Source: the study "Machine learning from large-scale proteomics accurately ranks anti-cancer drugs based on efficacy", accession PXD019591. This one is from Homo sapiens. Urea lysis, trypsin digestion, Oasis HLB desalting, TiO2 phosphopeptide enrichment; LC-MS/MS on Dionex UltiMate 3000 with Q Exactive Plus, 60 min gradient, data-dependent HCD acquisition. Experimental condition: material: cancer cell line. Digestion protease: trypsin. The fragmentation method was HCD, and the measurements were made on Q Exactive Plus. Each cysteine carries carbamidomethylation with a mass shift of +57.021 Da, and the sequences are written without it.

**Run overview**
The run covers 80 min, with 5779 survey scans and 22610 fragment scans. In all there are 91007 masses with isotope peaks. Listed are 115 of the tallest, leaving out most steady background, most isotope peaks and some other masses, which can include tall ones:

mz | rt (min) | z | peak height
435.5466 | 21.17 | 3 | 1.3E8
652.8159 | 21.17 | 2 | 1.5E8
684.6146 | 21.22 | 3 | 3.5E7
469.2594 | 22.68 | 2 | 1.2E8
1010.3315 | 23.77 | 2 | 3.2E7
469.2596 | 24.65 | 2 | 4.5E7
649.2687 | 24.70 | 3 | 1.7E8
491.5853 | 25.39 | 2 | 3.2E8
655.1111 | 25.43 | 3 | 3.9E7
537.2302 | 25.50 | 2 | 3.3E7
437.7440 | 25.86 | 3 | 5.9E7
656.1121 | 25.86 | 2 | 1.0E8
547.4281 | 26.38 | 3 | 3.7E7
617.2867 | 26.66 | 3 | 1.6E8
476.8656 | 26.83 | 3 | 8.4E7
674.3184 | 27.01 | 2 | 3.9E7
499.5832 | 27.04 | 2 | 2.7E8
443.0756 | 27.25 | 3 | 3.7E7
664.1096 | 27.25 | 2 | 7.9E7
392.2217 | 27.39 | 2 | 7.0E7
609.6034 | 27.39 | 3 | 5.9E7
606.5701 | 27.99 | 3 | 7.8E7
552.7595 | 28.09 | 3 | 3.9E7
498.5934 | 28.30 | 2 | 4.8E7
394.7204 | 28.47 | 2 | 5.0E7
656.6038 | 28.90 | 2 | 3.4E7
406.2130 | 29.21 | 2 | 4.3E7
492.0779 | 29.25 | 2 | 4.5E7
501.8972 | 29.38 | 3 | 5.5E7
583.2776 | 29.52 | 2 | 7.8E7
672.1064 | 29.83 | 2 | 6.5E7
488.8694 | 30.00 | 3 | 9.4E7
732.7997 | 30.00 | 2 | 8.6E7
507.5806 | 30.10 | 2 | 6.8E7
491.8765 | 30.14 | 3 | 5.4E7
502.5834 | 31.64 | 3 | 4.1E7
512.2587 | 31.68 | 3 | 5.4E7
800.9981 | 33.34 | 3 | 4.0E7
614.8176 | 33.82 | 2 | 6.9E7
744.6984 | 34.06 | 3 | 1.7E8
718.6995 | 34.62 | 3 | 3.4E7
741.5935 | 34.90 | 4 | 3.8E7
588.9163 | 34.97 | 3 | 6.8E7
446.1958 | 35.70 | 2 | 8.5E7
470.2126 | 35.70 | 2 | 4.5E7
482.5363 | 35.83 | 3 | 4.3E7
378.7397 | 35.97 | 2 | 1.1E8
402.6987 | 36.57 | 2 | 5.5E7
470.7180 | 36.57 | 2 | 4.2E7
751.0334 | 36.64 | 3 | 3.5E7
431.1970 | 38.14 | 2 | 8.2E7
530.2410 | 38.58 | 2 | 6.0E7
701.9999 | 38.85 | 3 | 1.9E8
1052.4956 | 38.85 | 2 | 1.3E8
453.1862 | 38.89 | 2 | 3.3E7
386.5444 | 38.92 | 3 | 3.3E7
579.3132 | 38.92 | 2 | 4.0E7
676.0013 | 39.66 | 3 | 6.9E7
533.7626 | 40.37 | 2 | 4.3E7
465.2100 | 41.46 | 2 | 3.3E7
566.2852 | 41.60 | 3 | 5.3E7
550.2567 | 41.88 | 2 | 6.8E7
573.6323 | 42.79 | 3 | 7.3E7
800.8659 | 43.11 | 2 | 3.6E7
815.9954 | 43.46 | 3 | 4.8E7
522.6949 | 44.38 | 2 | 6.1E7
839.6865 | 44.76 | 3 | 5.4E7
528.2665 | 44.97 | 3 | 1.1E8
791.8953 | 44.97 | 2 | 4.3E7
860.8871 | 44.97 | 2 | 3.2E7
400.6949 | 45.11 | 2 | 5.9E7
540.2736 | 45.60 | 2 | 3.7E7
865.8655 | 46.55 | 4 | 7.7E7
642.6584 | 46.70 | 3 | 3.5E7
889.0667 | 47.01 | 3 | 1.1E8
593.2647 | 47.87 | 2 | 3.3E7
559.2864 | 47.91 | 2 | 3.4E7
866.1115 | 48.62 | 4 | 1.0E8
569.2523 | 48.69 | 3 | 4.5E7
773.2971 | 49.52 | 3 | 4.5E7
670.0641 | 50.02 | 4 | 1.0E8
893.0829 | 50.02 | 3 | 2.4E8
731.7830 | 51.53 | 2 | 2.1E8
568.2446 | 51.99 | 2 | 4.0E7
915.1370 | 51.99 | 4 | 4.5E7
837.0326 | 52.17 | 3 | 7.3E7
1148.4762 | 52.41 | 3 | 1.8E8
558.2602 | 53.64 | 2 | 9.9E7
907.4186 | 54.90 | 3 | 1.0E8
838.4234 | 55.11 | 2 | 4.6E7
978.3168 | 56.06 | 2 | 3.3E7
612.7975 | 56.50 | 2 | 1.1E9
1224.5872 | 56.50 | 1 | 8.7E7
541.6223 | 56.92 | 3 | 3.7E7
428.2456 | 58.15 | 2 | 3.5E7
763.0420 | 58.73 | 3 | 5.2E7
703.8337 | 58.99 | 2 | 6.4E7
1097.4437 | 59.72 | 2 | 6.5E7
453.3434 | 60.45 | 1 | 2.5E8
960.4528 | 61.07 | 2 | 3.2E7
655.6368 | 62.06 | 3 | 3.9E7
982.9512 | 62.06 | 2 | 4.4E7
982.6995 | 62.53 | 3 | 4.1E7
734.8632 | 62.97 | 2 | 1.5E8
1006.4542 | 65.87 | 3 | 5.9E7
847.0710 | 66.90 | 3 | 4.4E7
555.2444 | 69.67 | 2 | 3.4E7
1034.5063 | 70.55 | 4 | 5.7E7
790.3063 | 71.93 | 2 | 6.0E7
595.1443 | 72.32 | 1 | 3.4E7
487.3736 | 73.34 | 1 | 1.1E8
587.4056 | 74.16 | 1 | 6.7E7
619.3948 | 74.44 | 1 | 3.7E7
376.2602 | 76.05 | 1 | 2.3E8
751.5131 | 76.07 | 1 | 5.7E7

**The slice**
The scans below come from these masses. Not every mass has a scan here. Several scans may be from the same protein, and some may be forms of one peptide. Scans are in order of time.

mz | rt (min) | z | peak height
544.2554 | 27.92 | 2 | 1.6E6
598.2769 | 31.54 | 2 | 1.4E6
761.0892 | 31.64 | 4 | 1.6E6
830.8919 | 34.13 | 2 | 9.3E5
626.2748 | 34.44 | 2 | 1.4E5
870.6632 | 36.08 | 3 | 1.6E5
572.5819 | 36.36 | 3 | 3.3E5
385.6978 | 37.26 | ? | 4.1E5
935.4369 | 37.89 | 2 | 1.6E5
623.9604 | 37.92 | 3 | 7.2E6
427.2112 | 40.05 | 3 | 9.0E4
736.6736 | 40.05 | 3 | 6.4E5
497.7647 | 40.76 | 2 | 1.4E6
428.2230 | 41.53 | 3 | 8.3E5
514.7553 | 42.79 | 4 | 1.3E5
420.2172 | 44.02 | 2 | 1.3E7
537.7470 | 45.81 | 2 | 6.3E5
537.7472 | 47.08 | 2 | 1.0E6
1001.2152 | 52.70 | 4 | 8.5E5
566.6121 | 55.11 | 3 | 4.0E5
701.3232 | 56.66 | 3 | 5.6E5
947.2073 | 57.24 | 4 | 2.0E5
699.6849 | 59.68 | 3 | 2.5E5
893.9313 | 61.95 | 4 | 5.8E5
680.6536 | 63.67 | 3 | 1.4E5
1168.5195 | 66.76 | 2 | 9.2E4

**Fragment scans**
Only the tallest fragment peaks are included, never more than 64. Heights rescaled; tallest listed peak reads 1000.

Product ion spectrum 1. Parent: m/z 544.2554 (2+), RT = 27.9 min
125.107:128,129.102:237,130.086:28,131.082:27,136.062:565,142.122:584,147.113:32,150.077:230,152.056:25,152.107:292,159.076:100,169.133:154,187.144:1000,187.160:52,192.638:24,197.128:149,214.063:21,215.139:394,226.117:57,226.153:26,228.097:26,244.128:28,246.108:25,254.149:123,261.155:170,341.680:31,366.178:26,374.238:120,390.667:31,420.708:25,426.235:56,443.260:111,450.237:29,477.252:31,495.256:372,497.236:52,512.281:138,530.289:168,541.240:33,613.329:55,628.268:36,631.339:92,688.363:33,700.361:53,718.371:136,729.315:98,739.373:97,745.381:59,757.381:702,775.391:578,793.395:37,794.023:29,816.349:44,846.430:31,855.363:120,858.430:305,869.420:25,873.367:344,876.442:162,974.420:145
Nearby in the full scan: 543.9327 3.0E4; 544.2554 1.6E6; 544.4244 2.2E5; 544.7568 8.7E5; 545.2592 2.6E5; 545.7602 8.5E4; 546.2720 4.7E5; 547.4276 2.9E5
Match: LTGSTSS[+79.9663]LNK [fairly confident]
Protein: Isoform 2 of Exocyst complex component 1 (EXOC1, Q9NV70-2) (or a close relative)
Assignments: 147.113 [y_1] | 261.155 [y_2] | 374.238 [y_3] | 541.240 [y_4] | 628.268 [y_5] | 729.315 [y_6] | 816.349 [y_7] | 873.367 [y_8] | 974.420 [y_9] | 215.139 [b_2] | 129.102 [y_1-H2O] | 130.086 [y_1-NH3] | 244.128 [y_2-NH3] | 443.260 [y_4-H3PO4] | 530.289 [y_5-H3PO4] | 631.339 [y_6-H3PO4] | 718.371 [y_7-H3PO4] | 775.391 [y_8-H3PO4] | 855.363 [y_8-H2O] | 876.442 [y_9-H3PO4] | 197.128 [b_2-H2O] | 254.149 [b_3-H2O] | 187.144 [a_2] | 131.082 [TG-CO internal] | 159.076 [TG internal] | 228.097 [TGS-H2O internal] | 246.108 [TGS internal]

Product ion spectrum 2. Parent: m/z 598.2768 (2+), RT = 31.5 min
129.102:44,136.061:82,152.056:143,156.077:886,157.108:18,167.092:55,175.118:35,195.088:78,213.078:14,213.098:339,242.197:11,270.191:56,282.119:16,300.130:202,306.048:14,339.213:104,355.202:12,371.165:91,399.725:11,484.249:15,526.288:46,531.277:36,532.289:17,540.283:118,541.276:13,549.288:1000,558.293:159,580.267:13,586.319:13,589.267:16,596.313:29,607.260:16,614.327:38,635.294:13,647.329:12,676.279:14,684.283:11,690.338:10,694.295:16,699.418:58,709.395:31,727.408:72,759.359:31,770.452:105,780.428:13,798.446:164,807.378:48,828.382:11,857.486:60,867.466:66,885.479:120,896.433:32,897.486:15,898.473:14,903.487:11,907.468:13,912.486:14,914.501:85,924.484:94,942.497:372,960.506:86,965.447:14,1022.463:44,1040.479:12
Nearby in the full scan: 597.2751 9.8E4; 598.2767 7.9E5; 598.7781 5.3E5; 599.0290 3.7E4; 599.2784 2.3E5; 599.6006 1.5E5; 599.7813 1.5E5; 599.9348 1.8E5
Match: RLS[+79.9663]STSLASGH [fairly confident]
Protein: Serine/threonine-protein kinase D2 (PRKD2, Q9BZL6)
Assignments: 156.077 [y_1] | 213.098 [y_2] | 300.130 [y_3] | 371.165 [y_4] | 484.249 [y_5] | 759.359 [y_8] | 270.191 [b_2] | 896.433 [b_8] | 1040.479 [b_10] | 195.088 [y_2-H2O] | 282.119 [y_3-H2O] | 828.382 [y_9-H3PO4] | 339.213 [b_3-H3PO4] | 607.260 [b_5-H2O] | 614.327 [b_6-H3PO4] | 694.295 [b_6-H2O] | 727.408 [b_7-H3PO4] | 807.378 [b_7-H2O] | 798.446 [b_8-H3PO4] | 399.725 [b_8-H3PO4^2] | 885.479 [b_9-H3PO4] | 965.447 [b_9-H2O] | 942.497 [b_10-H3PO4] | 1022.463 [b_10-H2O] | 242.197 [a_2] | 549.288 [prec-H3PO4^2] | 589.267 [prec-H2O^2]

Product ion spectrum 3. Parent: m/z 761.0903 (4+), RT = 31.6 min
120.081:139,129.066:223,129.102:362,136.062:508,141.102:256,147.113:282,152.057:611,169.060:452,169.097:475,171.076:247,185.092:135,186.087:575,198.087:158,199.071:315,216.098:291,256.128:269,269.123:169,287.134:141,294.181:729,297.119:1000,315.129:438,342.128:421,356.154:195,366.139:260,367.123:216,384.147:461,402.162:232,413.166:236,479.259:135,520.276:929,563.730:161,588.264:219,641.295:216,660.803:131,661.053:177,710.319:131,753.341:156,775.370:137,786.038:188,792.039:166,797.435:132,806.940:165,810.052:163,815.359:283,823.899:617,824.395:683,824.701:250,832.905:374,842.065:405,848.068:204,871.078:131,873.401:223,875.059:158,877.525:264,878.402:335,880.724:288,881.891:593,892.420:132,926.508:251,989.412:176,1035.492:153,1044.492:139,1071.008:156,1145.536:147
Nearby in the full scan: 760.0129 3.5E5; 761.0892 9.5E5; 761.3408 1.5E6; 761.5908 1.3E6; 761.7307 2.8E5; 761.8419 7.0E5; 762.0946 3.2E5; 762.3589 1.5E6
Match: EGQSPASQAGTQHPPAQATAHSQSS[+79.9663]PEFK [tentative]; else EGQSPASQAGTQHPPAQATAHSQS[+79.9663]SPEFK [doubtful]; else EGQSPASQAGTQHPPAQATAHS[+79.9663]QSSPEFK [doubtful]
The doubt is over which residue is modified.
Protein: Ras and Rab interactor 3 (RIN3, Q8TB24)
Assignments, assuming the first: 147.113 [y_1] | 294.181 [y_2] | 520.276 [y_4] | 563.730 [y_9^2] | 881.891 [y_16^2] | 588.264 [y_16^3] | 710.319 [y_19^3] | 824.701 [y_23^3] | 880.724 [y_25^3] | 315.129 [b_3] | 402.162 [b_4] | 129.102 [y_1-H2O] | 832.905 [y_16-H3PO4^2] | 1044.492 [y_20-H3PO4^2] | 169.060 [b_2-H2O] | 297.119 [b_3-H2O] | 384.147 [b_4-H2O] | 287.134 [a_3] | 256.128 [SPA internal] | 120.081 [F immonium]

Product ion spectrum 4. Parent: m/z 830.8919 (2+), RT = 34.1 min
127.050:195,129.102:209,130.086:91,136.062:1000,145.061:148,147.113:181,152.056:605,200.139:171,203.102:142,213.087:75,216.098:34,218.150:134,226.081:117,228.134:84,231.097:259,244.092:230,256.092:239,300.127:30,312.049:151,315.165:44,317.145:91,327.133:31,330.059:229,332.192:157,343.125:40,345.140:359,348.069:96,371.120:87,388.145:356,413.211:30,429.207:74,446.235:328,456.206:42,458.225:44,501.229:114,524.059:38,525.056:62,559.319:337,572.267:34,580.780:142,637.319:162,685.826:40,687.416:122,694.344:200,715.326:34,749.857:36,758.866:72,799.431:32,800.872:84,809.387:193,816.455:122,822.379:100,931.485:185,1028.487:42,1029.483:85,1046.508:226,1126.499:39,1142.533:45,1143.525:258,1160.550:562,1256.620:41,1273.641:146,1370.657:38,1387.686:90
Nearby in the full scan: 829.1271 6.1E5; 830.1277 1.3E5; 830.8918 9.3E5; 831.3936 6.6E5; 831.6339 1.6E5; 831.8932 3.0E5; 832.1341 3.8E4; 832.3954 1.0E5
Match: [+43.0058]-TENLNDDEKLNNAK [fairly confident]
Protein: Plastin-2 (LCP1, P13796)
Assignments: 147.113 [y_1] | 218.150 [y_2] | 332.192 [y_3] | 446.235 [y_4] | 559.319 [y_5] | 687.416 [y_6] | 816.455 [y_7] | 931.485 [y_8] | 1046.508 [y_9] | 1160.550 [y_10] | 580.780 [y_10^2] | 1273.641 [y_11] | 637.319 [y_11^2] | 1387.686 [y_12] | 694.344 [y_12^2] | 758.866 [y_13^2] | 145.061 [b_1] | 388.145 [b_3] | 501.229 [b_4] | 129.102 [y_1-H2O] | 130.086 [y_1-NH3] | 200.139 [y_2-H2O] | 315.165 [y_3-NH3] | 429.207 [y_4-NH3] | 799.431 [y_7-NH3] | 1029.483 [y_9-NH3] | 1142.533 [y_10-H2O] | 1143.525 [y_10-NH3] | 572.267 [y_10-NH3^2] | 1256.620 [y_11-NH3] | 1370.657 [y_12-NH3] | 685.826 [y_12-NH3^2] | 749.857 [y_13-H2O^2] | 256.092 [b_2-H2O] | 371.120 [b_3-NH3] | 822.379 [prec-NH3^2] | 216.098 [EN-CO internal] | 226.081 [EN-H2O internal] | 228.134 [NL internal] | 244.092 [EN internal] | 300.127 [NNA internal] | 413.211 [LNNA internal]

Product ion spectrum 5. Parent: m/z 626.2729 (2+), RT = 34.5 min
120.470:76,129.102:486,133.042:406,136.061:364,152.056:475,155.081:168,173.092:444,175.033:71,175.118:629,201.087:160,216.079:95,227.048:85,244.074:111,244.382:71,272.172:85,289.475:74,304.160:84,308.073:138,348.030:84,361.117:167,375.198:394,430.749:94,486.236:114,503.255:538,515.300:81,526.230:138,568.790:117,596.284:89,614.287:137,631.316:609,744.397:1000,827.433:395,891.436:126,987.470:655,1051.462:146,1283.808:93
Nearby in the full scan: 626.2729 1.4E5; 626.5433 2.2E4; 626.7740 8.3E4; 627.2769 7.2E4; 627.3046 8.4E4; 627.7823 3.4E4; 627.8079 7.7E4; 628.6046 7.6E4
Match: AECM[+15.9949]LQQAER [fairly confident]
Protein: Plastin-2 (LCP1, P13796)
Assignments: 175.118 [y_1] | 304.160 [y_2] | 375.198 [y_3] | 503.255 [y_4] | 631.316 [y_5] | 744.397 [y_6] | 891.436 [y_7] | 1051.462 [y_8] | 526.230 [y_8^2] | 201.087 [b_2] | 361.117 [b_3] | 486.236 [y_4-NH3] | 614.287 [y_5-NH3] | 827.433 [y_7-CH4SO] | 987.470 [y_8-CH4SO] | 173.092 [a_2] | 308.073 [CM[+15.9949] internal] | 133.042 [C(cam) immonium]

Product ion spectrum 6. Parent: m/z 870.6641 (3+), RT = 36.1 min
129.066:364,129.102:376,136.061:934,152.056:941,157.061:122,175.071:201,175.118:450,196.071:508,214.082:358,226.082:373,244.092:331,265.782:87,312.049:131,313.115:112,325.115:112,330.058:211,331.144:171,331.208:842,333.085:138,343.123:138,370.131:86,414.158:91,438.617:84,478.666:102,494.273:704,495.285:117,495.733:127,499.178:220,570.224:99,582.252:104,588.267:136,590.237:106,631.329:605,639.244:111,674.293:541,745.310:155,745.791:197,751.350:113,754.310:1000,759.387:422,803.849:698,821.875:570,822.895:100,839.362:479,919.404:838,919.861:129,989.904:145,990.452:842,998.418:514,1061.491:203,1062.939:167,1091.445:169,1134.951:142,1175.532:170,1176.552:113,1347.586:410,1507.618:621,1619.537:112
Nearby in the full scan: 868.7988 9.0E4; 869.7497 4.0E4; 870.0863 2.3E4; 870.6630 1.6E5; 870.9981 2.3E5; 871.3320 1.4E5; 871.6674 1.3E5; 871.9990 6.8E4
Match: SSS[+79.9663]SGEGTCAVCGDNAACQHYGVR [leaning]; else SS[+79.9663]SSGEGTCAVCGDNAACQHYGVR [doubtful]; else SSSS[+79.9663]GEGTCAVCGDNAACQHYGVR [doubtful]
The doubt is over which residue is modified.
Protein: Nuclear receptor subfamily 4 group A member 3 (NR4A3, Q92570)
Assignments, assuming the first: 175.118 [y_1] | 331.208 [y_3] | 494.273 [y_4] | 631.329 [y_5] | 759.387 [y_6] | 919.404 [y_7] | 990.452 [y_8] | 495.733 [y_8^2] | 1061.491 [y_9] | 1175.532 [y_10] | 588.267 [y_10^2] | 1347.586 [y_12] | 674.293 [y_12^2] | 1507.618 [y_13] | 754.310 [y_13^2] | 803.849 [y_14^2] | 839.362 [y_15^2] | 998.418 [y_18^2] | 1062.939 [y_19^2] | 1091.445 [y_20^2] | 1134.951 [y_21^2] | 175.071 [b_2] | 745.310 [y_13-H2O^2] | 745.791 [y_13-NH3^2] | 989.904 [y_18-NH3^2] | 157.061 [b_2-H2O] | 244.092 [b_3-H3PO4] | 331.144 [CAV internal] | 333.085 [CGD internal]

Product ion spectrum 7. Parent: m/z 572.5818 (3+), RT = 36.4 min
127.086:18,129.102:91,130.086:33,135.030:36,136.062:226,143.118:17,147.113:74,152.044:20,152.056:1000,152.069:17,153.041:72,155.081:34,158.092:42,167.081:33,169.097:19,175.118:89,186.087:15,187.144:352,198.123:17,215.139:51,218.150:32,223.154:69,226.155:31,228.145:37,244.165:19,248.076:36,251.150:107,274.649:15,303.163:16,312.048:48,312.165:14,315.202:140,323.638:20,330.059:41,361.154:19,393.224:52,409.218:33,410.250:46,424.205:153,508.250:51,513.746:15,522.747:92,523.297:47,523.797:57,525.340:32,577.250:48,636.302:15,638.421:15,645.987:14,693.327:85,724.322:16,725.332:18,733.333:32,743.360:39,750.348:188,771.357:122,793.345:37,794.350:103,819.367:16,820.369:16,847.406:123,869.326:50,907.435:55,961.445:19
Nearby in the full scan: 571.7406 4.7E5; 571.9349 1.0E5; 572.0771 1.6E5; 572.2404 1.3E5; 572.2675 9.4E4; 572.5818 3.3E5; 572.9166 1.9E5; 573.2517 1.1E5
Match: RAS[+79.9663]LSCGGPGGQDFAR [fairly confident]
Protein: HMG box-containing protein 1 (HBP1, O60381)
Assignments: 175.118 [y_1] | 393.224 [y_3] | 508.250 [y_4] | 636.302 [y_5] | 693.327 [y_6] | 750.348 [y_7] | 847.406 [y_8] | 424.205 [y_8^2] | 961.445 [y_10] | 228.145 [b_2] | 869.326 [b_8] | 158.092 [y_1-NH3] | 733.333 [y_7-NH3] | 410.250 [b_4-H3PO4] | 577.250 [b_5-H2O] | 771.357 [b_8-H3PO4] | 361.154 [LSC internal]

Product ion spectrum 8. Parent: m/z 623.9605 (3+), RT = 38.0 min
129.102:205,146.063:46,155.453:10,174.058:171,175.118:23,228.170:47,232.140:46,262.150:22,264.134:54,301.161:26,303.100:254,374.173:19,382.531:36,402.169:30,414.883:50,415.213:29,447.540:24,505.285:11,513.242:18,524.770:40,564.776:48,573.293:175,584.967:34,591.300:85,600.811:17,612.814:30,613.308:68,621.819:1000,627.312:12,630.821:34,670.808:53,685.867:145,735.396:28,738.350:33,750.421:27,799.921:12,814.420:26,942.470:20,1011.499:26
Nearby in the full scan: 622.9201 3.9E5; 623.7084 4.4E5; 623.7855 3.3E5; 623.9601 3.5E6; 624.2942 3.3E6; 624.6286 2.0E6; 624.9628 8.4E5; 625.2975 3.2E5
Match: [+42.0106]-MEVKPPPGRPQPDS[+79.9663]GR [confident]
Protein: Heterogeneous nuclear ribonucleoprotein A3 (HNRNPA3, P51991)
Assignments: 175.118 [y_1] | 232.140 [y_2] | 670.808 [y_12^2] | 174.058 [b_1] | 303.100 [b_2] | 402.169 [b_3] | 627.312 [b_5] | 301.161 [y_3-H3PO4] | 738.350 [y_7-H3PO4] | 524.770 [y_10-H3PO4^2] | 573.293 [y_11-H3PO4^2] | 685.867 [y_13-H3PO4^2] | 735.396 [y_14-H3PO4^2] | 799.921 [y_15-H3PO4^2] | 621.819 [b_11-NH3^2] | 146.063 [a_1] | 374.173 [a_3] | 591.300 [prec-H3PO4^3] | 228.170 [VK internal] | 505.285 [PPPGR internal]

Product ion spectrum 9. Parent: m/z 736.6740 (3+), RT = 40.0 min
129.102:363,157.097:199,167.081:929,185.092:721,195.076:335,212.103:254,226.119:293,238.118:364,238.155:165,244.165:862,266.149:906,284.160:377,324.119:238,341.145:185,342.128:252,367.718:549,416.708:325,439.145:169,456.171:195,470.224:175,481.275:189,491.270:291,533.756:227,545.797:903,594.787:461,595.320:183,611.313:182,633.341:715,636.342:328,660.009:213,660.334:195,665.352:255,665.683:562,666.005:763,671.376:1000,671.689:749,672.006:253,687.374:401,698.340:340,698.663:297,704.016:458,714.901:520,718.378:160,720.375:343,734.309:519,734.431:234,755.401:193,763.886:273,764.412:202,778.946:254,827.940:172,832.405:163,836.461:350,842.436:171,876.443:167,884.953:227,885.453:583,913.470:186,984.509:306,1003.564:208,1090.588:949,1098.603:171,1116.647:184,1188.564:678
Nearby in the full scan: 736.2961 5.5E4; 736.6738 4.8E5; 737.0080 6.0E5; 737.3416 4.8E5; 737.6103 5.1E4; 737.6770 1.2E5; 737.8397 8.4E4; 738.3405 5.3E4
Match: NPEDKSPQLSLS[+79.9663]PRPAS[+79.9663]PK [fairly confident]
Protein: Protein Wiz (WIZ, O95785)
Assignments: 244.165 [y_2] | 832.405 [y_7] | 416.708 [y_7^2] | 698.663 [y_18^3] | 212.103 [b_2] | 341.145 [b_3] | 456.171 [b_4] | 129.102 [y_1-H2O] | 157.097 [y_3-H3PO4^2] | 481.275 [y_5-H3PO4] | 734.431 [y_7-H3PO4] | 367.718 [y_7-H3PO4^2] | 720.375 [y_13-H3PO4^2] | 763.886 [y_14-H3PO4^2] | 827.940 [y_15-H3PO4^2] | 885.453 [y_16-H3PO4^2] | 195.076 [b_2-NH3] | 324.119 [b_3-NH3] | 439.145 [b_4-NH3] | 704.016 [prec-H3PO4^3] | 342.128 [PED internal] | 470.224 [PEDK internal]

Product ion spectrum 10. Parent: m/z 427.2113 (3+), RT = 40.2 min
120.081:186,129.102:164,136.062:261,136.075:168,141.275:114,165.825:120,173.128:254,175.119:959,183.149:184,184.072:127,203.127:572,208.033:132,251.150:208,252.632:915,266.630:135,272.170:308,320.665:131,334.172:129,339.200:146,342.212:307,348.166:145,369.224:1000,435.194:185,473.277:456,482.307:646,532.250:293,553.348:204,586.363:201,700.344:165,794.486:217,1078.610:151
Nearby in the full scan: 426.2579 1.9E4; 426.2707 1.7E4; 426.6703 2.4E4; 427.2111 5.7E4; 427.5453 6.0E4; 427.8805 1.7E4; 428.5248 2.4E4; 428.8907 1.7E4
Match: HLDS[+79.9663]PPAIPPR [confident]
Protein: Son of sevenless homolog 1 (SOS1, Q07889)
Assignments: 175.119 [y_1] | 272.170 [y_2] | 369.224 [y_3] | 482.307 [y_4] | 553.348 [y_5] | 251.150 [b_2] | 348.166 [b_3-H2O] | 435.194 [b_4-H3PO4] | 532.250 [b_5-H3PO4] | 266.630 [b_5-H3PO4^2] | 700.344 [b_7-H3PO4]

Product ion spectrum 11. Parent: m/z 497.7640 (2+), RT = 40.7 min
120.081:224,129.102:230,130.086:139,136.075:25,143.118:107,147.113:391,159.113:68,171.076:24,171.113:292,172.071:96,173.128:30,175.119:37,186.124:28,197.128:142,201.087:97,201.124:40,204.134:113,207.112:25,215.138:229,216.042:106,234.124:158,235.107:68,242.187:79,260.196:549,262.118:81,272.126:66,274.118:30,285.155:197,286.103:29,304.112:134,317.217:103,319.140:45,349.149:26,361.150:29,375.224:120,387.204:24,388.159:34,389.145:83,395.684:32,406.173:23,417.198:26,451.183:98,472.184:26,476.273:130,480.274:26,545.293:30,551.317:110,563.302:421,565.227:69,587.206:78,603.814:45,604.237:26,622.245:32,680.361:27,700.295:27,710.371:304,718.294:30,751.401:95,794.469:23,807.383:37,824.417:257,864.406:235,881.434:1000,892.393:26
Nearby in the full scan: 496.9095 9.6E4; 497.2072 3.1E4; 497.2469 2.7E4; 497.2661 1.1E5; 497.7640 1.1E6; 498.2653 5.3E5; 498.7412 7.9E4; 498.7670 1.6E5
Match: IGNFSTDIK [confident]
Protein: Plastin-2 (LCP1, P13796)
Assignments: 147.113 [y_1] | 260.196 [y_2] | 375.224 [y_3] | 476.273 [y_4] | 563.302 [y_5] | 710.371 [y_6] | 824.417 [y_7] | 881.434 [y_8] | 171.113 [b_2] | 285.155 [b_3] | 129.102 [y_1-H2O] | 130.086 [y_1-NH3] | 242.187 [y_2-H2O] | 545.293 [y_5-H2O] | 807.383 [y_7-NH3] | 864.406 [y_8-NH3] | 143.118 [a_2] | 172.071 [GN internal] | 207.112 [FS-CO internal] | 234.124 [NF-CO internal] | 235.107 [FS internal] | 262.118 [NF internal] | 286.103 [STD-H2O internal] | 304.112 [STD internal] | 319.140 [GNF internal] | 349.149 [NFS internal] | 406.173 [GNFS internal] | 417.198 [STDI internal] | 451.183 [FSTD internal] | 120.081 [F immonium]
Looks chimeric with: EIAEAYLGK/2 at m/z 497.27, with 204.134 [y_2] | 317.217 [y_3] | 551.317 [y_5] | 680.361 [y_6] | 751.401 [y_7]

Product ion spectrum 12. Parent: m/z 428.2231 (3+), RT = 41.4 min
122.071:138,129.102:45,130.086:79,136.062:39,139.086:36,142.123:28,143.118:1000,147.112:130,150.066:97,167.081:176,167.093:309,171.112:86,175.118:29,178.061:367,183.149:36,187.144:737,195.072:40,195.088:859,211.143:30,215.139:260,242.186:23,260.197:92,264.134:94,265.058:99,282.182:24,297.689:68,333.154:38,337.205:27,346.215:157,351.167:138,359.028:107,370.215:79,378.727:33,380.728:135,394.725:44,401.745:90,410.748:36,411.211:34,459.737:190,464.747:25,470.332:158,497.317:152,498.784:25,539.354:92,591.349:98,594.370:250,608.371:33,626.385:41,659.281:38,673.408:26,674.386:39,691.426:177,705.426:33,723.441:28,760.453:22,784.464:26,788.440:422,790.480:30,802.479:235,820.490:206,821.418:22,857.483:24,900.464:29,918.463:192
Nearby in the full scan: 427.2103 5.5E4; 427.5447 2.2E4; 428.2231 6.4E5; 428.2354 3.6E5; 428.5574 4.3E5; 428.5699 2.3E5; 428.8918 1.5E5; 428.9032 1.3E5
Match: GLGHPPSS[+79.9663]PLLK [fairly confident]; else GLGHPPS[+79.9663]SPLLK [doubtful]
The doubt is over which residue is modified.
Protein: Protein Wiz (WIZ, O95785)
Assignments, assuming the first: 147.112 [y_1] | 260.197 [y_2] | 187.144 [y_3^2] | 470.332 [y_4] | 821.418 [y_7] | 411.211 [y_7^2] | 918.463 [y_8] | 459.737 [y_8^2] | 171.112 [b_2] | 129.102 [y_1-H2O] | 130.086 [y_1-NH3] | 242.186 [y_2-H2O] | 539.354 [y_5-H3PO4] | 626.385 [y_6-H3PO4] | 723.441 [y_7-H3PO4] | 820.490 [y_8-H3PO4] | 900.464 [y_8-H2O] | 410.748 [y_8-H3PO4^2] | 143.118 [a_2] | 659.281 [PPSS[+79.9663]PL internal]

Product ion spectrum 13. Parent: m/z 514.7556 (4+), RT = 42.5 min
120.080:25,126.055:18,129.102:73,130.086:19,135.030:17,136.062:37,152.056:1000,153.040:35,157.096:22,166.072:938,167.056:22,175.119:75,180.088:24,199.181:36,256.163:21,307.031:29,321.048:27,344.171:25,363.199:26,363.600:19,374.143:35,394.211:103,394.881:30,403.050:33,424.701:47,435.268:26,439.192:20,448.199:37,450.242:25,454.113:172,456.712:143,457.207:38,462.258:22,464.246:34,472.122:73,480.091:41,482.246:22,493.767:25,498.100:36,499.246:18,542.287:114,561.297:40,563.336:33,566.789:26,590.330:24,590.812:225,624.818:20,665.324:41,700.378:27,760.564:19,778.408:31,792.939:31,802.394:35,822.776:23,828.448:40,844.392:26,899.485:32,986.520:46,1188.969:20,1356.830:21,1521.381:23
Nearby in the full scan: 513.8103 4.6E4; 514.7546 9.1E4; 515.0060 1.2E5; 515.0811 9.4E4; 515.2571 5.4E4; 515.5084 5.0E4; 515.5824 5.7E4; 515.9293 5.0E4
Match: TPKDS[+79.9663]PGIPPSAGAHQLFR [leaning]; else T[+79.9663]PKDSPGIPPSAGAHQLFR [doubtful]
The doubt is over which residue is modified.
Protein: Ribosomal protein S6 kinase alpha-1 (RPS6KA1, Q15418)
Assignments, assuming the first: 175.119 [y_1] | 435.268 [y_3] | 563.336 [y_4] | 700.378 [y_5] | 828.448 [y_7] | 899.485 [y_8] | 450.242 [y_8^2] | 986.520 [y_9] | 493.767 [y_9^2] | 542.287 [y_10^2] | 590.812 [y_11^2] | 394.211 [y_11^3] | 665.324 [b_7-H3PO4] | 778.408 [b_8-H3PO4] | 120.080 [F immonium]

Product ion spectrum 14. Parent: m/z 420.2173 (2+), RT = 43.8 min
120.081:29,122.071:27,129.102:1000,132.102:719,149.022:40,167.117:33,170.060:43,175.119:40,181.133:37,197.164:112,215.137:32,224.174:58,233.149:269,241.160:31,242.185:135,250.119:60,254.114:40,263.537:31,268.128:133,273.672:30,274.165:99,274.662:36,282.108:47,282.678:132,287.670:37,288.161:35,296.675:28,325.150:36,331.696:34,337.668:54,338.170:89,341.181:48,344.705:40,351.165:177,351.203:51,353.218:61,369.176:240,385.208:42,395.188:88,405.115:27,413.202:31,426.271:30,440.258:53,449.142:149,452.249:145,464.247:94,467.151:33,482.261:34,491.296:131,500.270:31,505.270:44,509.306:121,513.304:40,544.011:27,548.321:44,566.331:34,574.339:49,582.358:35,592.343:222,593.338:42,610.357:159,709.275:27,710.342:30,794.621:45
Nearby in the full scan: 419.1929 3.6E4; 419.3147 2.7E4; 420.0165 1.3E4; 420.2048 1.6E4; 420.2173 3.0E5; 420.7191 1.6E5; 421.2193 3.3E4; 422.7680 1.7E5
Match: KLPST[+79.9663]TL [leaning]; else KLPS[+79.9663]TTL [doubtful]
The doubt is over which residue is modified.
Protein: Ribosomal protein S6 kinase alpha-1 (RPS6KA1, Q15418)
Assignments, assuming the first: 132.102 [y_1] | 233.149 [y_2] | 242.185 [b_2] | 426.271 [b_4] | 215.137 [y_2-H2O] | 500.270 [y_5-H3PO4] | 224.174 [b_2-H2O] | 509.306 [b_5-H3PO4] | 610.357 [b_6-H3PO4] | 467.151 [PST[+79.9663]T internal]

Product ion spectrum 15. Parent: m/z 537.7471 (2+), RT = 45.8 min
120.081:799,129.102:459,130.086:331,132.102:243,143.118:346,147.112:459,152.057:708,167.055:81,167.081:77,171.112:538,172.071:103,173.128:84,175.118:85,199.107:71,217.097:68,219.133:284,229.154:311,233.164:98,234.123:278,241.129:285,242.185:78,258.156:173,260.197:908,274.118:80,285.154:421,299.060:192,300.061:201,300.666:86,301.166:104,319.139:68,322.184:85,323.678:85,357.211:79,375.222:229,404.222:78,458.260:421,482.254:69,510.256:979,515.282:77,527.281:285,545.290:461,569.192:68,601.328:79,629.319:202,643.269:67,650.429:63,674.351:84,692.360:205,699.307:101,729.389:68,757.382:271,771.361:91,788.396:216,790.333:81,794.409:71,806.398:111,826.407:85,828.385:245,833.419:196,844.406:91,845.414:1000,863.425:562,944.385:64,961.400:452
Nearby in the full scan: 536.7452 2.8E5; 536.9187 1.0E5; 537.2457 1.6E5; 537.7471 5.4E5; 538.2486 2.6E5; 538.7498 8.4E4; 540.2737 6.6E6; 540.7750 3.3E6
Compared with scan 11, this peptide measures about 79.97 Da heavier. The peaks in common include scan 11's b_2, b_3, y_1, y_2 and y_3. Shifted by that mass: scan 11's y_5 to 643.269, y_6 to 790.333, y_8 to 961.400.
Match: IGNFST[+79.9663]DIK [leaning]; else IGNFS[+79.9663]TDIK [doubtful]
The doubt is over which residue is modified.
Protein: Plastin-2 (LCP1, P13796)
Assignments, assuming the first: 147.112 [y_1] | 260.197 [y_2] | 375.222 [y_3] | 643.269 [y_5] | 790.333 [y_6] | 961.400 [y_8] | 171.112 [b_2] | 285.154 [b_3] | 129.102 [y_1-H2O] | 130.086 [y_1-NH3] | 242.185 [y_2-H2O] | 357.211 [y_3-H2O] | 458.260 [y_4-H3PO4] | 545.290 [y_5-H3PO4] | 692.360 [y_6-H3PO4] | 806.398 [y_7-H3PO4] | 863.425 [y_8-H3PO4] | 143.118 [a_2] | 172.071 [GN internal] | 319.139 [GNF internal] | 120.081 [F immonium]

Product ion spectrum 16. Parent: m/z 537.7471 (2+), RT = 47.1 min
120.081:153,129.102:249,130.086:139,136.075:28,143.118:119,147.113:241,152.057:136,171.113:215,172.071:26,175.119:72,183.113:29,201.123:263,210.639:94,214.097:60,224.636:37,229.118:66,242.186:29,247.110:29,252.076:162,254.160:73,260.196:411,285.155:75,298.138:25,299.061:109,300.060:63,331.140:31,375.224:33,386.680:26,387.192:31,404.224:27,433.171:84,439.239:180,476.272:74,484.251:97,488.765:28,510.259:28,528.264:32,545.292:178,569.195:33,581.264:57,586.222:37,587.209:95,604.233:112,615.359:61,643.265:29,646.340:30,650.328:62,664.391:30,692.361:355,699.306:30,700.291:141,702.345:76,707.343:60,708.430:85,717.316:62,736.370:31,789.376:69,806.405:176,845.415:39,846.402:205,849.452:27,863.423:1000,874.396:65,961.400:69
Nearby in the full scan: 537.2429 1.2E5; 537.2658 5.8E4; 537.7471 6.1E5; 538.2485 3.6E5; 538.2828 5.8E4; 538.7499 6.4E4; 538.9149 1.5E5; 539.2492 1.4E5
Compared with scan 11, the neutral mass is about 79.97 Da heavier. The peaks in common include scan 11's b_2, b_3, y_1, y_2, y_3 and y_4. Shifted by that mass: that scan's y_5 to 643.265, y_8 to 961.400.
Match: IGNFS[+79.9663]TDIK [confident]
Protein: Plastin-2 (LCP1, P13796)
Assignments: 147.113 [y_1] | 260.196 [y_2] | 375.224 [y_3] | 476.272 [y_4] | 643.265 [y_5] | 961.400 [y_8] | 171.113 [b_2] | 285.155 [b_3] | 129.102 [y_1-H2O] | 130.086 [y_1-NH3] | 242.186 [y_2-H2O] | 545.292 [y_5-H3PO4] | 692.361 [y_6-H3PO4] | 806.405 [y_7-H3PO4] | 863.423 [y_8-H3PO4] | 717.316 [b_7-H3PO4] | 143.118 [a_2] | 172.071 [GN internal] | 201.123 [DI-CO internal] | 229.118 [DI internal] | 120.081 [F immonium]

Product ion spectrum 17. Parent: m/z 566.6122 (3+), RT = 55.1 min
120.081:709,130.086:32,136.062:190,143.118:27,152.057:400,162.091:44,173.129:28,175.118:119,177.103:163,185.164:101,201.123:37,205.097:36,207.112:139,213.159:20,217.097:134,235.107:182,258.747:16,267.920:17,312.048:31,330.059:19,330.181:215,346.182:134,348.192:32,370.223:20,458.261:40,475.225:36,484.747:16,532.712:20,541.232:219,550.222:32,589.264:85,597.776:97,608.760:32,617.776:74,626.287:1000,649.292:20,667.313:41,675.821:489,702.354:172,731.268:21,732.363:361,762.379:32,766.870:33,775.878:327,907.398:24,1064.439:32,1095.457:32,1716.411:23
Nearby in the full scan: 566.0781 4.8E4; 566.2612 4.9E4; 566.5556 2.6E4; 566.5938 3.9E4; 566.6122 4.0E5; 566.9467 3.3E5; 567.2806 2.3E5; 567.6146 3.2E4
Match: FSLVGIGGQDLNEGNR and a sodium ion in place of a proton (+21.982 Da), position not fixed by the fragments [fairly confident]
Protein: Plastin-2 (LCP1, P13796)
Assignments: 175.118 [y_1] | 346.182 [y_3] | 475.225 [y_4] | 589.264 [y_5] | 702.354 [y_6] | 541.232 [y_10^2] | 597.776 [y_11^2] | 626.287 [y_12^2] | 675.821 [y_13^2] | 732.363 [y_14^2] | 775.878 [y_15^2] | 235.107 [b_2] | 348.192 [b_3] | 1064.439 [y_10-NH3] | 617.776 [y_12-NH3^2] | 667.313 [y_13-NH3^2] | 766.870 [y_15-H2O^2] | 217.097 [b_2-H2O] | 330.181 [b_3-H2O] | 207.112 [a_2] | 173.129 [SL-CO internal] | 185.164 [LV-CO internal] | 201.123 [SL internal] | 213.159 [LV internal] | 120.081 [F immonium]

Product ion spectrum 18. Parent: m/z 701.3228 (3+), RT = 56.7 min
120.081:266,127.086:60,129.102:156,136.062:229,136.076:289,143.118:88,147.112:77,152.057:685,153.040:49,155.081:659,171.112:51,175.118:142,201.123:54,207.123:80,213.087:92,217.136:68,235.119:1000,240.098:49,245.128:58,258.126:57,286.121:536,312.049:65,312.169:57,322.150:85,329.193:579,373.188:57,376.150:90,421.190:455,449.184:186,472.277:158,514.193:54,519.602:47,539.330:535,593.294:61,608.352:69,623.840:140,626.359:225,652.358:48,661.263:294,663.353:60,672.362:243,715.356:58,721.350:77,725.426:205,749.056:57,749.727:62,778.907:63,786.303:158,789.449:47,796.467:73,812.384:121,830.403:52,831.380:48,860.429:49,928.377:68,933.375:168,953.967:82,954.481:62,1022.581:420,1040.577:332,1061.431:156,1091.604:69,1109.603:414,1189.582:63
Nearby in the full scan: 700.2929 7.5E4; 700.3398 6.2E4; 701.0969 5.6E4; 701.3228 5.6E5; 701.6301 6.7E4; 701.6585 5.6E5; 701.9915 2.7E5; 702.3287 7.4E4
Match: PGMYPDPHS[+79.9663]PFAVSPIPGR [confident]
Protein: ETS translocation variant 3 (ETV3, P41162)
Assignments: 175.118 [y_1] | 329.193 [y_3] | 539.330 [y_5] | 626.359 [y_6] | 725.426 [y_7] | 796.467 [y_8] | 472.277 [y_9^2] | 1040.577 [y_10] | 721.350 [y_13^2] | 155.081 [b_2] | 286.121 [b_3] | 449.184 [b_4] | 661.263 [b_6] | 312.169 [y_3-NH3] | 608.352 [y_6-H2O] | 1022.581 [y_10-H2O] | 1109.603 [y_11-H3PO4] | 1189.582 [y_11-H2O] | 623.840 [y_12-H3PO4^2] | 672.362 [y_13-H3PO4^2] | 953.967 [y_18-H3PO4^2] | 127.086 [a_2] | 258.126 [a_3] | 421.190 [a_4] | 143.118 [AV-CO internal] | 171.112 [AV internal] | 207.123 [PH-CO internal] | 213.087 [PD internal] | 235.119 [PH internal] | 245.128 [PF internal] | 376.150 [YPD internal] | 120.081 [F immonium] | 136.076 [Y immonium]

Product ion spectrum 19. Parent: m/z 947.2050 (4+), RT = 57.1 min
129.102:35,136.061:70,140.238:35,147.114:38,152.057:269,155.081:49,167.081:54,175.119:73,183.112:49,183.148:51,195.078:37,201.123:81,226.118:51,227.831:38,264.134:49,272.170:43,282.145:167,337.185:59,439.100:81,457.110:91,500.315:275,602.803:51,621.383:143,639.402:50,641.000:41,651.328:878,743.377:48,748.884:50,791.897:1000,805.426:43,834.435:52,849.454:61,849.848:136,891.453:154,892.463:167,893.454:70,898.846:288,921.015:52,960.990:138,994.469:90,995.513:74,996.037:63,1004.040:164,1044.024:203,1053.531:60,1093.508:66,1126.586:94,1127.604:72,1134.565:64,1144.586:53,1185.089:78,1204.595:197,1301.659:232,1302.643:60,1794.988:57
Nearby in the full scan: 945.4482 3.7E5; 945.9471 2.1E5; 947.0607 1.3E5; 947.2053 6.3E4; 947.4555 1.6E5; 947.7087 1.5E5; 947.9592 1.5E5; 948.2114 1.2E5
Match: GRLPS[+79.9663]KPKS[+79.9663]PLQQEPSQPSPPSPPICMMNALVR at M+1 [doubtful]; else GRLPSKPKS[+79.9663]PLQQEPSQPS[+79.9663]PPSPPICMMNALVR at M+1 [doubtful]; else GRLPSKPKS[+79.9663]PLQQEPS[+79.9663]QPSPPSPPICMMNALVR at M+1 [doubtful]; else GRLPSKPKS[+79.9663]PLQQ[+0.9840]EPS[+79.9663]QPSPPSPPICMMNALVR [doubtful]
Protein: Nuclear receptor subfamily 4 group A member 3 (NR4A3, Q92570), if the peptide is right
Assignments, assuming the first: 175.119 [y_1] | 834.435 [y_7] | 994.469 [y_8] | 1204.595 [y_10] | 602.803 [y_10^2] | 1301.659 [y_11] | 651.328 [y_11^2] | 743.377 [y_13^2] | 791.897 [y_14^2] | 621.383 [b_6-H3PO4] | 1093.508 [b_9-H2O] | 960.990 [b_17-H3PO4^2] | 226.118 [QP internal] | 264.134 [PSP-H2O internal] | 282.145 [PSP internal]

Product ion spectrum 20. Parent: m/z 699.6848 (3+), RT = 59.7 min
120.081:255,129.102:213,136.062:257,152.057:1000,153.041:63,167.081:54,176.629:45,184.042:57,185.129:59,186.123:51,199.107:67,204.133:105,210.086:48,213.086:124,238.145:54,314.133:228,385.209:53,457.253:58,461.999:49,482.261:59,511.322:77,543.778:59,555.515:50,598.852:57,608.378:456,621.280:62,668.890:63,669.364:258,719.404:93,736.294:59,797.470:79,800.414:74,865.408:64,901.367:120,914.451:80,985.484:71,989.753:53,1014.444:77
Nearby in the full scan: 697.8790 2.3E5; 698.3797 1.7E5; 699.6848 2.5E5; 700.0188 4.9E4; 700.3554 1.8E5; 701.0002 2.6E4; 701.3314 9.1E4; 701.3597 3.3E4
Match: TPDVFSSS[+79.9663]PLHLQPPPLGK [tentative]; else TPDVFSS[+79.9663]SPLHLQPPPLGK [doubtful]; else TPDVFS[+79.9663]SSPLHLQPPPLGK [doubtful]
The doubt is over which residue is modified.
Protein: Son of sevenless homolog 1 (SOS1, Q07889)
Assignments, assuming the first: 204.133 [y_2] | 511.322 [y_5] | 608.378 [y_6] | 598.852 [y_11^2] | 199.107 [b_2] | 314.133 [b_3] | 129.102 [y_1-H2O] | 186.123 [y_2-H2O] | 719.404 [y_7-NH3] | 120.081 [F immonium]

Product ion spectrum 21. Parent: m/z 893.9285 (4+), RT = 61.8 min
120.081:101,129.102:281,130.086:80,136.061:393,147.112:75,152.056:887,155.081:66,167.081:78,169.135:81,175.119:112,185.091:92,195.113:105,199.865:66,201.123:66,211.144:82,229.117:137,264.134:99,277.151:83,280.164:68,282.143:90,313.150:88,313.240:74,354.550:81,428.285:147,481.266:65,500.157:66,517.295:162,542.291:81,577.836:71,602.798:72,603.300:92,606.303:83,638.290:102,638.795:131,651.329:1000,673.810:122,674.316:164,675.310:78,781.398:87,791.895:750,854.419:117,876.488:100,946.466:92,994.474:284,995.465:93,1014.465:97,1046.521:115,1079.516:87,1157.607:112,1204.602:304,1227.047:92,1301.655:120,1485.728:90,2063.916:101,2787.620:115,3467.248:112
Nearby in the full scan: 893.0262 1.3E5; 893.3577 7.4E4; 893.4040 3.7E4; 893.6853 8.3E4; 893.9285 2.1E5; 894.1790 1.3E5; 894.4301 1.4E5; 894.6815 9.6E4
Match: LPS[+79.9663]KPKS[+79.9663]PLQQEPSQPSPPSPPICMMNALVR at M+1 [tentative]; else LPSKPKS[+79.9663]PLQQEPS[+79.9663]QPSPPSPPICMMNALVR at M+1 [doubtful]; else LPS[+79.9663]KPKSPLQQEPS[+79.9663]QPSPPSPPICMMNALVR at M+1 [doubtful]
The doubt is over which residue is modified.
Protein: Nuclear receptor subfamily 4 group A member 3 (NR4A3, Q92570)
Assignments, assuming the first: 175.119 [y_1] | 994.474 [y_8] | 1204.602 [y_10] | 602.798 [y_10^2] | 1301.655 [y_11] | 651.329 [y_11^2] | 1485.728 [y_13] | 791.895 [y_14^2] | 211.144 [b_2] | 603.300 [b_5] | 995.465 [b_17^2] | 280.164 [b_3-H3PO4] | 673.810 [b_11-H2O^2] | 674.316 [b_11-NH3^2] | 854.419 [b_15-H3PO4^2] | 946.466 [b_17-H3PO4^2] | 167.081 [PS-H2O internal] | 185.091 [PS internal] | 195.113 [PP internal] | 264.134 [PSP-H2O internal] | 282.143 [PSP internal] | 313.150 [PSQ internal]

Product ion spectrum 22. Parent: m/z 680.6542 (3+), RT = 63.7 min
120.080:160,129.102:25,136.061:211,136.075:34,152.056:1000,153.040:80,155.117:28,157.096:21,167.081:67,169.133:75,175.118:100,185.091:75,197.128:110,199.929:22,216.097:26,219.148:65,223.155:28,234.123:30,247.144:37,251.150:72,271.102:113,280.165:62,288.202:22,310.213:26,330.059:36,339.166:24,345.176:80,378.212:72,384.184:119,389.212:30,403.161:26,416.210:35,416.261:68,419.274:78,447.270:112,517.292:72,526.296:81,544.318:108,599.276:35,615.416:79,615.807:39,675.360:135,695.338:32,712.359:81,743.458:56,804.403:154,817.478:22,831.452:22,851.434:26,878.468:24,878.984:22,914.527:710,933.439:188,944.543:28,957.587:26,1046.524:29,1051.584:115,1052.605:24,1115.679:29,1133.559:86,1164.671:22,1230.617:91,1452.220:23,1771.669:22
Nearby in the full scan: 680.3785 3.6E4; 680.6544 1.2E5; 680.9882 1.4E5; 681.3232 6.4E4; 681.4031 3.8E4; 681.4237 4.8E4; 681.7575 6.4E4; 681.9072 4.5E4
Match: S[+79.9663]NSISQIPSLEEMQQLR [tentative]; else SNS[+79.9663]ISQIPSLEEMQQLR [doubtful]; else SNSIS[+79.9663]QIPSLEEMQQLR [doubtful]
The doubt is over which residue is modified.
Protein: TGF-beta-activated kinase 1 and MAP3K7-binding protein 2 (TAB2, Q9NYJ8)
Assignments, assuming the first: 175.118 [y_1] | 288.202 [y_2] | 416.261 [y_3] | 544.318 [y_4] | 675.360 [y_5] | 804.403 [y_6] | 933.439 [y_7] | 1046.524 [y_8] | 1133.559 [y_9] | 1230.617 [y_10] | 615.807 [y_10^2] | 271.102 [b_3-H3PO4] | 384.184 [b_4-H3PO4] | 599.276 [b_6-H3PO4] | 712.359 [b_7-H3PO4] | 416.210 [SISQ internal]

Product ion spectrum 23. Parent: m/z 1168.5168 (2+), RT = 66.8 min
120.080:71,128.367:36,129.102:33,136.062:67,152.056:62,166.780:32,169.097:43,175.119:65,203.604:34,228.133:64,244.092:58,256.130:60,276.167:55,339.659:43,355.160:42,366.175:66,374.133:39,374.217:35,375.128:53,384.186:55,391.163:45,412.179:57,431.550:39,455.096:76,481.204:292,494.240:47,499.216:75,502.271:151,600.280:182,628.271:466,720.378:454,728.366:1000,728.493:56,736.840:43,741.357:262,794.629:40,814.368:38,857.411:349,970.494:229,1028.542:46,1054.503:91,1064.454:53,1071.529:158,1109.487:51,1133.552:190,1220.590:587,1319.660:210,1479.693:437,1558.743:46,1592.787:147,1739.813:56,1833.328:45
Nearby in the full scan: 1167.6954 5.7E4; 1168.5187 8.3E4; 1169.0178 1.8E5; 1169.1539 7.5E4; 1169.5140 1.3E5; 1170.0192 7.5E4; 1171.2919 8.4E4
Match: S[+79.9663]SVQDFICVSYLEPEQQAR [leaning]; else SS[+79.9663]VQDFICVSYLEPEQQAR [doubtful]
The doubt is over which residue is modified.
Protein: Ras and Rab interactor 3 (RIN3, Q8TB24)
Assignments, assuming the first: 175.119 [y_1] | 374.217 [y_3] | 502.271 [y_4] | 728.366 [y_6] | 857.411 [y_7] | 970.494 [y_8] | 1133.552 [y_9] | 1220.590 [y_10] | 1319.660 [y_11] | 1479.693 [y_12] | 1592.787 [y_13] | 1739.813 [y_14] | 256.130 [b_3-H3PO4] | 384.186 [b_4-H3PO4] | 499.216 [b_5-H3PO4] | 228.133 [VQ internal] | 244.092 [QD internal] | 355.160 [PEQ internal] | 391.163 [QDF internal] | 120.080 [F immonium]

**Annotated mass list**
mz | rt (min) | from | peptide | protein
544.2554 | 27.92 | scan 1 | LTGSTSS[+79.9663]LNK | EXOC1 (or a close relative)
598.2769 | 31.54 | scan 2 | RLS[+79.9663]STSLASGH | PRKD2
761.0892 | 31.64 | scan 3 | EGQSPASQAGTQHPPAQATAHSQSS[+79.9663]PEFK (site uncertain) | RIN3
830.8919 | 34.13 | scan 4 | [+43.0058]-TENLNDDEKLNNAK | LCP1
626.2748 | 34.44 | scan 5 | AECM[+15.9949]LQQAER | LCP1
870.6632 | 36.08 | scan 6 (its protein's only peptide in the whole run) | SSS[+79.9663]SGEGTCAVCGDNAACQHYGVR (site uncertain) | NR4A3 (rests on one peptide)
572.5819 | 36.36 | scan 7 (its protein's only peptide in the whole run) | RAS[+79.9663]LSCGGPGGQDFAR | HBP1 (rests on one peptide)
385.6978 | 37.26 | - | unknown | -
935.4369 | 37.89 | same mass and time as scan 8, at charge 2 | [+42.0106]-MEVKPPPGRPQPDS[+79.9663]GR | HNRNPA3
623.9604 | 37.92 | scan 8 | [+42.0106]-MEVKPPPGRPQPDS[+79.9663]GR | HNRNPA3
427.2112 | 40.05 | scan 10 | HLDS[+79.9663]PPAIPPR | SOS1
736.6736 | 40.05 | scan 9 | NPEDKSPQLSLS[+79.9663]PRPAS[+79.9663]PK | WIZ
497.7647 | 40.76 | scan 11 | IGNFSTDIK | LCP1
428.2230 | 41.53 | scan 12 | GLGHPPSS[+79.9663]PLLK (site uncertain) | WIZ
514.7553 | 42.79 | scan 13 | TPKDS[+79.9663]PGIPPSAGAHQLFR (site uncertain) | RPS6KA1
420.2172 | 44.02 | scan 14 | KLPST[+79.9663]TL (site uncertain) | RPS6KA1
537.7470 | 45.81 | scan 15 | IGNFST[+79.9663]DIK (site uncertain) | LCP1
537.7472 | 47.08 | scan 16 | IGNFS[+79.9663]TDIK | LCP1
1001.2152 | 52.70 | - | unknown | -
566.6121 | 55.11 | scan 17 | FSLVGIGGQDLNEGNR plus a sodium ion in place of a proton (+21.982 Da), site not determined | LCP1
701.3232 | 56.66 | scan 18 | PGMYPDPHS[+79.9663]PFAVSPIPGR | ETV3
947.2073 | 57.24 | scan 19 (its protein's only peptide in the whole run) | GRLPS[+79.9663]KPKS[+79.9663]PLQQEPSQPSPPSPPICMMNALVR at M+1 (only a guess) | NR4A3, if the peptide is right (rests on one peptide)
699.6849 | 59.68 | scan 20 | TPDVFSSS[+79.9663]PLHLQPPPLGK (site uncertain) | SOS1
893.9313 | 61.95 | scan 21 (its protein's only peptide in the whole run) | LPS[+79.9663]KPKS[+79.9663]PLQQEPSQPSPPSPPICMMNALVR at M+1 (site uncertain) | NR4A3 (rests on one peptide)
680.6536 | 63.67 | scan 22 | S[+79.9663]NSISQIPSLEEMQQLR (site uncertain) | TAB2
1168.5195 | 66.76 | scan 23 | S[+79.9663]SVQDFICVSYLEPEQQAR (site uncertain) | RIN3

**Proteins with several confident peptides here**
- Scans 3 and 23: 2 peptides of Ras and Rab interactor 3 (RIN3, Q8TB24). These scans cover residues 500-528 and 874-892 of its 985 residues.
- Scans 4, 5, 11, 15, 16 and 17: 4 peptides of Plastin-2 (LCP1, P13796). These scans cover residues 286-294, 334-343, 473-488 and 571-584 of its 627 residues.
- Scans 6 and 21: 2 peptides of Nuclear receptor subfamily 4 group A member 3 (NR4A3, Q92570). These scans cover residues 284-307 and 374-404 of its 626 residues. Scan 19 may belong here too.
- Scans 9 and 12: 2 peptides of Protein Wiz (WIZ, O95785). These scans cover residues 976-987 and 1001-1019 of its 1651 residues.
- Scans 10 and 20: 2 peptides of Son of sevenless homolog 1 (SOS1, Q07889). These scans cover residues 1175-1185 and 1222-1240 of its 1333 residues.
- Scans 13 and 14: 2 peptides of Ribosomal protein S6 kinase alpha-1 (RPS6KA1, Q15418). These scans cover residues 359-377 and 729-735 of its 735 residues.